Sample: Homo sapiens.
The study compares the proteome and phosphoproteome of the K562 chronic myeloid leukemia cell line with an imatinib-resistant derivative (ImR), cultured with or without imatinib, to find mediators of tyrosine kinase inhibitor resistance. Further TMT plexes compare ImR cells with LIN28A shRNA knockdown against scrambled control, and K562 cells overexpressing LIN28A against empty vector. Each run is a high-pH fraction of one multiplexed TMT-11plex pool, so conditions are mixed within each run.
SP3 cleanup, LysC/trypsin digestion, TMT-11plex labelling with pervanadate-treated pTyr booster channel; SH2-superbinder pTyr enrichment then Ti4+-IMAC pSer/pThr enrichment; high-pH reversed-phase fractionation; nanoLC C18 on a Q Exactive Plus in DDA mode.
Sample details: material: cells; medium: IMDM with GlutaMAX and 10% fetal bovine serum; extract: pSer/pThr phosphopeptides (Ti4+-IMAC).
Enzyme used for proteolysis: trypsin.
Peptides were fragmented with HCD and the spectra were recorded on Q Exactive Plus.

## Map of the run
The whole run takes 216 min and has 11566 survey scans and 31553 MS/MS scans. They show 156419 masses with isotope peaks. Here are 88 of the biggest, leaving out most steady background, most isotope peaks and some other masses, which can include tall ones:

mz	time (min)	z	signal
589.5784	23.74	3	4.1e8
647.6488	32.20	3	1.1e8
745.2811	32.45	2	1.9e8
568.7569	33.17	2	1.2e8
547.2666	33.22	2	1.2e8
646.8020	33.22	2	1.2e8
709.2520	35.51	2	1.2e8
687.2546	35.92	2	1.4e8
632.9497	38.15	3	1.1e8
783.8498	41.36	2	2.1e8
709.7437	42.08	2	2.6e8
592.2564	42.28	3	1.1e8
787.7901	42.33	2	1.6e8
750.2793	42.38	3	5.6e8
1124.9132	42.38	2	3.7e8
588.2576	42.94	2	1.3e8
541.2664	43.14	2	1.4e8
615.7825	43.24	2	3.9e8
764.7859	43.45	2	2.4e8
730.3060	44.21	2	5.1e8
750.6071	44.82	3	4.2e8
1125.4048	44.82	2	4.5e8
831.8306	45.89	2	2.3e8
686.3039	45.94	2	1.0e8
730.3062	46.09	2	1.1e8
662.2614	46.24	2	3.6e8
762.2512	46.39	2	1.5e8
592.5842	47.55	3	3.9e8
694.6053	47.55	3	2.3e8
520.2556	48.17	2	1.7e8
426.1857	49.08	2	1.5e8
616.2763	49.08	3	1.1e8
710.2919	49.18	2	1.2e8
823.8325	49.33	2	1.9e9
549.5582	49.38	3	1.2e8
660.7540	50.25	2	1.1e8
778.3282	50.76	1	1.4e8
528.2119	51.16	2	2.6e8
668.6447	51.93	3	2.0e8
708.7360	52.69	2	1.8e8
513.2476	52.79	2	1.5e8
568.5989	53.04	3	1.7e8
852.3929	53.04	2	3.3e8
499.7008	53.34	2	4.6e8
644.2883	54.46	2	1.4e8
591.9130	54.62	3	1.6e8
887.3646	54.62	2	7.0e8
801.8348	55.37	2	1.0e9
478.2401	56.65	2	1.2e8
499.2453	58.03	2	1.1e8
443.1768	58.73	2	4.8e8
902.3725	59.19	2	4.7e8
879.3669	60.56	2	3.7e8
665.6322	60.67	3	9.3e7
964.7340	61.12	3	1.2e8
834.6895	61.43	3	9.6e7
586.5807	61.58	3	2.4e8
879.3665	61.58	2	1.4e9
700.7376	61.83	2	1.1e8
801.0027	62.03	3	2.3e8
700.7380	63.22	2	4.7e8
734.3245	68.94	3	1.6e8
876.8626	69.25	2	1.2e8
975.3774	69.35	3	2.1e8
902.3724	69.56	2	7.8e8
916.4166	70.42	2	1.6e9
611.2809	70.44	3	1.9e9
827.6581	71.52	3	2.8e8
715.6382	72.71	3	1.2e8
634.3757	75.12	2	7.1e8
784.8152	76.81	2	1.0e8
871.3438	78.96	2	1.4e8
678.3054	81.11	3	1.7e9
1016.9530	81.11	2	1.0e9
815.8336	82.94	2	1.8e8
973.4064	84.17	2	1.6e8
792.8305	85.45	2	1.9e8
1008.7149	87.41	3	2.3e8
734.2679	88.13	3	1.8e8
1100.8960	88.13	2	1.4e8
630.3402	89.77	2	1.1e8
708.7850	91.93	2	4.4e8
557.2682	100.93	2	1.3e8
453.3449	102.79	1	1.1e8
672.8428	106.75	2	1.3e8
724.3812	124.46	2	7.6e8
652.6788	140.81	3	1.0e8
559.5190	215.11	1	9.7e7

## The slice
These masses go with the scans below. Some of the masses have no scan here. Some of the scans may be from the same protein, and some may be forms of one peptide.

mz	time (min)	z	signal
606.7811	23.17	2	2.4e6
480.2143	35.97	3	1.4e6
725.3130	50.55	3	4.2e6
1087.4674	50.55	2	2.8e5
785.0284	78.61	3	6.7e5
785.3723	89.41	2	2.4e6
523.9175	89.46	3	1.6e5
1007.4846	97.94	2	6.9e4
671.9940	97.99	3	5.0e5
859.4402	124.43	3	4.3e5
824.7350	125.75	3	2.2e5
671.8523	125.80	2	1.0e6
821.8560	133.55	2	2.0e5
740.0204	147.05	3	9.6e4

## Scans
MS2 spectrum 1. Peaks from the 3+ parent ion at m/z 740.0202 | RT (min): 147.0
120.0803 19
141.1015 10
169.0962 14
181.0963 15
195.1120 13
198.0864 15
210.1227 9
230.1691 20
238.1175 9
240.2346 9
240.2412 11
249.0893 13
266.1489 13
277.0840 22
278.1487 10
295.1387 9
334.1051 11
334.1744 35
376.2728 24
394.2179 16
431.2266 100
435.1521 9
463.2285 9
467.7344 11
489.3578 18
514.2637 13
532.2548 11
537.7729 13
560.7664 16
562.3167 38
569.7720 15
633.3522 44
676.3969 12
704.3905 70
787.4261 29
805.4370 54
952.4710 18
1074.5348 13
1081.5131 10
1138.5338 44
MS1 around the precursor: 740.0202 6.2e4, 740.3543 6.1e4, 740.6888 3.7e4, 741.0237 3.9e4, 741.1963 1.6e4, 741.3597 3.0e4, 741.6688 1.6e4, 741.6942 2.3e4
Call: [TMT6plex]-FGQAATM[Oxidation]EGIGAIGGT[Phospho]PPAF (confidence 99%)
Protein: Non-POU domain-containing octamer-binding protein (NONO, Q15233)
Identified fragments:
immonium F	120.08
PA-CO internal	141.10
PA internal	169.10
PP internal	195.11
intact tag	230.17
TM[Oxidation] internal	249.09
PPA internal	266.15
M[Oxidation]E internal	277.08
M[Oxidation]EG internal	334.11
y(3)	334.17
y(4)	431.23
TM[Oxidation]EG internal	435.15
y(5)-H3PO4	514.26
b(3)	562.32
b(4)	633.35
a(5)	676.40
b(5)	704.39
b(6)-H2O	787.43
b(6)	805.44
b(7)	952.47
b(9)-CH4SO	1074.53
b(8)	1081.51
b(9)	1138.53

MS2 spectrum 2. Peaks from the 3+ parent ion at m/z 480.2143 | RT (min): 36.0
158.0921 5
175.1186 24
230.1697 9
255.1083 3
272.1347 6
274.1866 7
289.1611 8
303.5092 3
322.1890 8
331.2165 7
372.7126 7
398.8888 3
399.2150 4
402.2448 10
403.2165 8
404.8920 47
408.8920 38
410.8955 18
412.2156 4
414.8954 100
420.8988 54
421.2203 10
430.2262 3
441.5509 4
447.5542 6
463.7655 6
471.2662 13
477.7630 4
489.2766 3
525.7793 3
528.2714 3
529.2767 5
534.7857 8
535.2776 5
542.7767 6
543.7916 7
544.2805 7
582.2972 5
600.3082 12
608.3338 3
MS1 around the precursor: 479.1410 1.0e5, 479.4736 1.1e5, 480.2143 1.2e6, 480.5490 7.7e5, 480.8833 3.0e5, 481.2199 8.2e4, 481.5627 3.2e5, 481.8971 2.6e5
Call: [TMT6plex]-TS[Phospho]SRES[Phospho]LNR (confidence 60%); else [TMT6plex]-TSS[Phospho]RES[Phospho]LNR (confidence 25%); else [TMT6plex]-TS[Phospho]S[Phospho]RESLNR (confidence 5%); else [TMT6plex]-T[Phospho]SSRES[Phospho]LNR (confidence 5%)
Protein: Golgin subfamily A member 4 (GOLGA4, Q13439)
Identified fragments, taking the likeliest candidate:
y(1)-NH3	158.09
y(1)	175.12
intact tag	230.17
y(2)-NH3	272.13
y(2)	289.16
b(4)-H3PO4++	322.19
b(1)	331.22
y(3)	402.24
prec-H3PO4+++	447.55
y(4)-H3PO4	471.27
y(5)-H3PO4	600.31

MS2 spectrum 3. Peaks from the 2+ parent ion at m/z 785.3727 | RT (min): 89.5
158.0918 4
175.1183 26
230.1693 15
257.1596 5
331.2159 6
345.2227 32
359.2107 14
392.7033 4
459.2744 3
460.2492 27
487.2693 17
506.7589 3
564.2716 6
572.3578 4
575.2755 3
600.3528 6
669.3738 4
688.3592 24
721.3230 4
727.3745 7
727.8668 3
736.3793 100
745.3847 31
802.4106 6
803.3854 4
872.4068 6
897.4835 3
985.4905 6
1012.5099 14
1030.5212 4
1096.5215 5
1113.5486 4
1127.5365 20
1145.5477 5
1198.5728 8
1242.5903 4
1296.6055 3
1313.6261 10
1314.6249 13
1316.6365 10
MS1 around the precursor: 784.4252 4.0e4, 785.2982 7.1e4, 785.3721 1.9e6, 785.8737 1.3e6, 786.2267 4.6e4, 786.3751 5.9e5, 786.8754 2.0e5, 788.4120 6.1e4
Call: [TMT6plex]-EQIS[Phospho]DIDDAVR (confidence 99%)
Protein: Activated RNA polymerase II transcriptional coactivator p15 (SUB1, P53999)
Identified fragments:
y(1)-NH3	158.09
y(1)	175.12
intact tag	230.17
y(2)-NH3	257.16
a(1)	331.22
y(3)	345.22
b(1)	359.21
a(2)	459.27
y(4)	460.25
b(2)	487.27
a(3)	572.36
y(5)	575.28
b(3)	600.35
b(4)-H3PO4	669.37
y(6)	688.36
prec-H3PO4++	736.38
y(7)	803.39
y(8)-H3PO4	872.41
b(6)-H3PO4	897.48
y(9)-H3PO4	985.49
b(7)-H3PO4	1012.51
y(10)-H3PO4	1113.55
b(8)-H3PO4	1127.54
b(9)-H3PO4	1198.57

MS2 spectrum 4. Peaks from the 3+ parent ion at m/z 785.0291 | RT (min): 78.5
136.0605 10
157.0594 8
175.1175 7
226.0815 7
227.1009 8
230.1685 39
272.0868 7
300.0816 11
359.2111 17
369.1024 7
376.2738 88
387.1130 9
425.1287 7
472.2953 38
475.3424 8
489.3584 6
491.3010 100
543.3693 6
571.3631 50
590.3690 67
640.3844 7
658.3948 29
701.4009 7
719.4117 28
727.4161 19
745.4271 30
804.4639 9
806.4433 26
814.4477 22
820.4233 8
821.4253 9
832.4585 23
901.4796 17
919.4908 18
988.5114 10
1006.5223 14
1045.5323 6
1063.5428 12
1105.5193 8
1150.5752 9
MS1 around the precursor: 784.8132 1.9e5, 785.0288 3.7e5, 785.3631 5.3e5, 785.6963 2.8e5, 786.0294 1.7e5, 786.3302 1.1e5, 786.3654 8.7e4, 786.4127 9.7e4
Call: [TMT6plex]-ELVSSSSSGSDS[Phospho]DSEVDK[TMT6plex] (confidence 95%)
Protein: Activated RNA polymerase II transcriptional coactivator p15 (SUB1, P53999)
Identified fragments:
intact tag	230.17
b(1)	359.21
y(1)	376.27
b(2)	472.30
y(2)	491.30
a(3)	543.37
b(3)	571.36
y(3)	590.37
b(4)-H2O	640.38
b(4)	658.39
y(4)-H2O	701.40
y(4)	719.41
b(5)-H2O	727.42
b(5)	745.43
a(6)	804.46
y(5)	806.44
b(6)-H2O	814.45
b(6)	832.46
b(7)-H2O	901.48
b(7)	919.49
b(8)-H2O	988.51
b(8)	1006.52
b(9)-H2O	1045.53
b(9)	1063.54
y(8)-H3PO4	1105.52
b(10)	1150.58

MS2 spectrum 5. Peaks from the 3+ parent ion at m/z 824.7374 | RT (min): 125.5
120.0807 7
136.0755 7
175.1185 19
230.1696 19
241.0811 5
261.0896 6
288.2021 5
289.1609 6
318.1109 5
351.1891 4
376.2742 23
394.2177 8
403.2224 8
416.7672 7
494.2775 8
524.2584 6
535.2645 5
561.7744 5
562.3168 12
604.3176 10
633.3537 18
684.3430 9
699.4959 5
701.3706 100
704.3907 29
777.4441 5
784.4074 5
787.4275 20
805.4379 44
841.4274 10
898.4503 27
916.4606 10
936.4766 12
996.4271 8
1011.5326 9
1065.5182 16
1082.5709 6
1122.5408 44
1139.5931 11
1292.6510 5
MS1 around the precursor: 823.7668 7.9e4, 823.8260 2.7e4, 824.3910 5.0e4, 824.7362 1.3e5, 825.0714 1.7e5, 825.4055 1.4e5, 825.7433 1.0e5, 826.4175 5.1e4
Relative to scan 1, this peptide measures about 254.15 Da heavier. Shared peaks include scan 1's b(3), b(4), b(5) and b(6).
Call: [TMT6plex]-FGQAATMEGIGAIGGT[Phospho]PPAFNR (confidence 99%)
Protein: Non-POU domain-containing octamer-binding protein (NONO, Q15233)
Identified fragments:
immonium F	120.08
y(1)	175.12
intact tag	230.17
ME internal	261.09
y(2)	289.16
MEG internal	318.11
y(6)++	351.19
b(3)	562.32
y(5)	604.32
b(4)	633.35
y(6)-NH3	684.34
y(6)	701.37
b(5)	704.39
a(6)	777.44
y(7)-H3PO4	784.41
b(6)-H2O	787.43
b(6)	805.44
y(8)-H3PO4	841.43
y(9)-H3PO4	898.45
b(7)	936.48
y(9)	996.43
y(10)-H3PO4	1011.53
b(8)	1065.52
y(11)-H3PO4	1082.57
b(9)	1122.54
y(12)-H3PO4	1139.59
b(11)	1292.65

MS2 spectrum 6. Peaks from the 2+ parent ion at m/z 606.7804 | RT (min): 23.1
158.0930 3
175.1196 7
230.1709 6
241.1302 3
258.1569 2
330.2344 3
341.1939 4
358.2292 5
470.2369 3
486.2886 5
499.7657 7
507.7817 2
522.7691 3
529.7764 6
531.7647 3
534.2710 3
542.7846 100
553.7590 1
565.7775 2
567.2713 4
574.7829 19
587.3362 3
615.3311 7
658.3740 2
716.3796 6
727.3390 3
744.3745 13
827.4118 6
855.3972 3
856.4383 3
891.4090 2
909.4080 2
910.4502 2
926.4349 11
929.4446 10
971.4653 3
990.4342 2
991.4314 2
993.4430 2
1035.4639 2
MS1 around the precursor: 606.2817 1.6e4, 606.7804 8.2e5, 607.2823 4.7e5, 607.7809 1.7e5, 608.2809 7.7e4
Call: [TMT6plex]-QQEEM[Oxidation]M[Oxidation]R (confidence 99%)
Protein: Non-POU domain-containing octamer-binding protein (NONO, Q15233)
Identified fragments:
y(1)-NH3	158.09
y(1)	175.12
intact tag	230.17
y(2)-CH4SO	258.16
a(1)	330.23
b(1)	358.23
b(2)	486.29
prec-CH4SO++	574.78
a(3)	587.34
b(3)	615.33
a(4)	716.38
b(4)	744.37
b(5)-CH4SO	827.41
b(5)	891.41

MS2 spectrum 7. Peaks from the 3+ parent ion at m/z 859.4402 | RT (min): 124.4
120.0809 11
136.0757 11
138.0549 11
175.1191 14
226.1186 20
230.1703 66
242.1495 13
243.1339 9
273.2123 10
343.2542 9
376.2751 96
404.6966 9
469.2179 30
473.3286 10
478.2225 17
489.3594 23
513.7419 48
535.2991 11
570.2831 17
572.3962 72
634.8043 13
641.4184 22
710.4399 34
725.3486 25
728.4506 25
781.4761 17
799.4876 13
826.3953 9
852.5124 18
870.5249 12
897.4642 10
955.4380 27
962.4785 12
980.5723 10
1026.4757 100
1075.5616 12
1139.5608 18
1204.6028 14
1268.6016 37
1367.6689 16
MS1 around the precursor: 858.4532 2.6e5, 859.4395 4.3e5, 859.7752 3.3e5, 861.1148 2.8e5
Call: [TMT6plex]-QM[Oxidation]GYTEAIEVIQAASS[Phospho]PVK[TMT6plex] (confidence 95%)
Protein: Nuclear factor NF-kappa-B p105 subunit (NFKB1, P19838)
Identified fragments:
immonium Y	136.08
intact tag	230.17
IQ internal	242.15
IE internal	243.13
y(1)	376.28
y(3)	572.40
y(4)-H3PO4	641.42
b(4)	725.35
y(5)-H3PO4	728.45
y(6)-H3PO4	799.49
b(5)	826.40
y(7)-H3PO4	870.52
y(6)	897.46
b(6)	955.44
b(7)-CH4SO	962.48
b(7)	1026.48
b(8)-CH4SO	1075.56
b(8)	1139.56
b(9)-CH4SO	1204.60
b(9)	1268.60
b(10)	1367.67

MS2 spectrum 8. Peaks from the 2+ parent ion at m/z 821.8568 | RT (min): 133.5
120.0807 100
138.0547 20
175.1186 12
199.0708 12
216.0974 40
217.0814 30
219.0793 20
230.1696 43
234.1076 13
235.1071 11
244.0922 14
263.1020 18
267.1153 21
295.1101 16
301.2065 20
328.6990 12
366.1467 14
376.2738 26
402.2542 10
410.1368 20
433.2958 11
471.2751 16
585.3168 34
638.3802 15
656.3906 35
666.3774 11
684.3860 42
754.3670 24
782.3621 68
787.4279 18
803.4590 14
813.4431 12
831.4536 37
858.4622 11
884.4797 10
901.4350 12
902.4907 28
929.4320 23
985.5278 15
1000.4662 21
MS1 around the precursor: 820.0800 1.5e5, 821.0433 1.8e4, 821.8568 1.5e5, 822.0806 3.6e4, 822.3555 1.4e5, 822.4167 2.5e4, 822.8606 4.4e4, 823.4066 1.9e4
Call: [TMT6plex]-ATS[Phospho]NVFAM[Oxidation]FDQS (confidence 98%)
Protein: Myosin regulatory light polypeptide 9 (MYL9, P24844) (or a close relative)
Identified fragments:
immonium F	120.08
y(2)-H2O	216.10
y(2)-NH3	217.08
AM[Oxidation] internal	219.08
intact tag	230.17
y(2)	234.11
FD-CO internal	235.11
DQ internal	244.09
FD internal	263.10
M[Oxidation]F-CO internal	267.12
M[Oxidation]F internal	295.11
b(1)	301.21
FAM[Oxidation] internal	366.15
b(2)	402.25
M[Oxidation]FD internal	410.14
b(3)-H3PO4	471.28
b(4)-H3PO4	585.32
b(5)-H3PO4	684.39
a(5)	754.37
b(5)	782.36
b(6)-H3PO4	831.45
a(6)	901.44
b(7)-H3PO4	902.49
b(6)	929.43
b(7)	1000.47

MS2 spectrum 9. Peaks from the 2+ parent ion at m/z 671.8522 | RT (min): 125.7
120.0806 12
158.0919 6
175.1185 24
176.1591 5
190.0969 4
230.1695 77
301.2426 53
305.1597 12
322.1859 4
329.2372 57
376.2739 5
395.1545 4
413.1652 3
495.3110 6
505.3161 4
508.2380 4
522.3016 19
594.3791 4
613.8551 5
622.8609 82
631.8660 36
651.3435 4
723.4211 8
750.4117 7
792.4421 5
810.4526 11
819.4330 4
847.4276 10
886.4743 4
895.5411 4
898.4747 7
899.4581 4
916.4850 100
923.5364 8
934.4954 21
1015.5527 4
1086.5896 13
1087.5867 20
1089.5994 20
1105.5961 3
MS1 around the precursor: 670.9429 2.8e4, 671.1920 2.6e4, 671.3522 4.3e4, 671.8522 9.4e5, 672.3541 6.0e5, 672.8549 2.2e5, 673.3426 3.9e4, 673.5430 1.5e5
Call: [TMT6plex]-VPS[Phospho]VESLFR (confidence 99%)
Protein: Golgin subfamily A member 4 (GOLGA4, Q13439)
Identified fragments:
immonium F	120.08
y(1)-NH3	158.09
y(1)	175.12
intact tag	230.17
a(1)	301.24
y(2)-NH3	305.16
y(2)	322.19
b(1)	329.24
b(3)-H3PO4	495.31
y(4)	522.30
b(4)-H3PO4	594.38
prec-H3PO4++	622.86
y(5)	651.34
b(5)-H3PO4	723.42
y(6)	750.41
b(6)-H3PO4	810.45
y(7)-H3PO4	819.43
y(8)-H3PO4	916.49
b(7)-H3PO4	923.54

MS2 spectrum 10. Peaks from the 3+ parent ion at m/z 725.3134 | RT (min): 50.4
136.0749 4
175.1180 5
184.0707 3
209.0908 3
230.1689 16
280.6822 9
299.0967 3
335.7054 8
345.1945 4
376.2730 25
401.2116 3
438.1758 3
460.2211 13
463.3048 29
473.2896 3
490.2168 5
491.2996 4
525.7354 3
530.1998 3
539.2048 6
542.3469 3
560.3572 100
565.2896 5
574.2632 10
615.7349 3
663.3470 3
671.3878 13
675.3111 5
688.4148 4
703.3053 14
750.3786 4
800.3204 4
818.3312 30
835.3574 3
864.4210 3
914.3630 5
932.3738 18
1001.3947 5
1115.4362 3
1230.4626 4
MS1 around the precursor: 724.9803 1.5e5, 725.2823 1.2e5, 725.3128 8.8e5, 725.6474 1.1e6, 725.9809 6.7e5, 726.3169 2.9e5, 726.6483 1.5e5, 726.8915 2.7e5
Call: [TMT6plex]-DDNEDNS[Phospho]NDGTQPSK[TMT6plex] (confidence 99%)
Protein: PHD finger protein 10 (PHF10, Q8WUB8)
Identified fragments:
intact tag	230.17
y(3)++	280.68
y(4)-H2O++	335.71
b(1)	345.19
y(1)	376.27
b(2)	460.22
y(2)	463.30
y(3)-H2O	542.35
y(3)	560.36
b(3)	574.26
y(4)-NH3	671.39
a(4)	675.31
y(4)	688.41
b(4)	703.31
b(5)-H2O	800.32
b(5)	818.33
b(6)-H2O	914.36
b(6)	932.37
b(7)-H3PO4	1001.39
b(8)-H3PO4	1115.44
b(9)-H3PO4	1230.46

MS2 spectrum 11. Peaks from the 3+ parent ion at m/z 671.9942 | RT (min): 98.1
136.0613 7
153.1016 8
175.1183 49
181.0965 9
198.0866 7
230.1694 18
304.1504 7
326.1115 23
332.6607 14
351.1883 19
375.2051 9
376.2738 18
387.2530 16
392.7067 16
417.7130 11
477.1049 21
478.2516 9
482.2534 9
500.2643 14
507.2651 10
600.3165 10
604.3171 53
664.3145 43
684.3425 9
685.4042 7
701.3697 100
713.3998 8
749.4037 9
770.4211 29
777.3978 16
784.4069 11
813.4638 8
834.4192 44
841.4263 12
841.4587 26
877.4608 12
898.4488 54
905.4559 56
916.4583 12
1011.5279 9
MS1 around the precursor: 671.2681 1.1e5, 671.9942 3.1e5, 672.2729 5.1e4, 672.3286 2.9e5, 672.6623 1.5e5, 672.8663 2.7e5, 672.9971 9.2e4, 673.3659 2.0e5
Against scan 5, this peptide measures about 458.23 Da lighter. The peaks in common include scan 5's y(1), y(5), y(6) and y(6)++. Shifted by that mass: scan 5's b(7) to 478.25 (b(2) here), b(9) to 664.31 (b(4) here), b(11) to 834.42 (b(6) here).
Call: [TMT6plex]-TM[Oxidation]EGIGAIGGT[Phospho]PPAFNR (confidence 99%)
Protein: Non-POU domain-containing octamer-binding protein (NONO, Q15233)
Identified fragments:
y(1)	175.12
intact tag	230.17
y(6)++	351.19
y(7)-H3PO4++	392.71
b(2)	478.25
y(4)	507.27
b(4)-CH4SO	600.32
y(5)	604.32
b(4)	664.31
y(6)-NH3	684.34
y(6)	701.37
b(5)-CH4SO	713.40
a(5)	749.40
b(6)-CH4SO	770.42
b(5)	777.40
y(7)-H3PO4	784.41
b(6)	834.42
y(8)-H3PO4	841.43
b(7)-CH4SO	841.46
a(7)	877.46
y(9)-H3PO4	898.45
b(7)	905.46
y(10)-H3PO4	1011.53

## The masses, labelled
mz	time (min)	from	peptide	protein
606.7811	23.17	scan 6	[TMT6plex]-QQEEM[Oxidation]M[Oxidation]R	NONO
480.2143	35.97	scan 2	[TMT6plex]-TS[Phospho]SRES[Phospho]LNR (site uncertain)	GOLGA4
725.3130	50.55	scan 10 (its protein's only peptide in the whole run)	[TMT6plex]-DDNEDNS[Phospho]NDGTQPSK[TMT6plex]	PHF10 (rests on one peptide)
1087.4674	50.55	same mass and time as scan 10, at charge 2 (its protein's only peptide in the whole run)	[TMT6plex]-DDNEDNS[Phospho]NDGTQPSK[TMT6plex]	PHF10 (rests on one peptide)
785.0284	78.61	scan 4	[TMT6plex]-ELVSSSSSGSDS[Phospho]DSEVDK[TMT6plex]	SUB1
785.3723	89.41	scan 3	[TMT6plex]-EQIS[Phospho]DIDDAVR	SUB1
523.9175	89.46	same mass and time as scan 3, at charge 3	[TMT6plex]-EQIS[Phospho]DIDDAVR	SUB1
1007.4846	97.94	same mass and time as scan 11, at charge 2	[TMT6plex]-TM[Oxidation]EGIGAIGGT[Phospho]PPAFNR	NONO
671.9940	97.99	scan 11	[TMT6plex]-TM[Oxidation]EGIGAIGGT[Phospho]PPAFNR	NONO
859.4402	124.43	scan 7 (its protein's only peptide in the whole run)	[TMT6plex]-QM[Oxidation]GYTEAIEVIQAASS[Phospho]PVK[TMT6plex]	NFKB1 (rests on one peptide)
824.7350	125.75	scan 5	[TMT6plex]-FGQAATMEGIGAIGGT[Phospho]PPAFNR	NONO
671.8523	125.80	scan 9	[TMT6plex]-VPS[Phospho]VESLFR	GOLGA4
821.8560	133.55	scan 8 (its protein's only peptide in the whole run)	[TMT6plex]-ATS[Phospho]NVFAM[Oxidation]FDQS	MYL9 (or a close relative) (rests on one peptide)
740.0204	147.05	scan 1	[TMT6plex]-FGQAATM[Oxidation]EGIGAIGGT[Phospho]PPAF	NONO

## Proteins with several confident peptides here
- Scans 1, 5, 6 and 11: 4 peptides of Non-POU domain-containing octamer-binding protein (NONO, Q15233). These scans cover residues 358-364 and 435-456 of its 471 residues.
- Scans 2 and 9: 2 peptides of Golgin subfamily A member 4 (GOLGA4, Q13439). These scans cover residues 69-77 and 96-104 of its 2230 residues.
- Scans 3 and 4: 2 peptides of Activated RNA polymerase II transcriptional coactivator p15 (SUB1, P53999). These scans cover residues 6-23 and 115-125 of its 127 residues.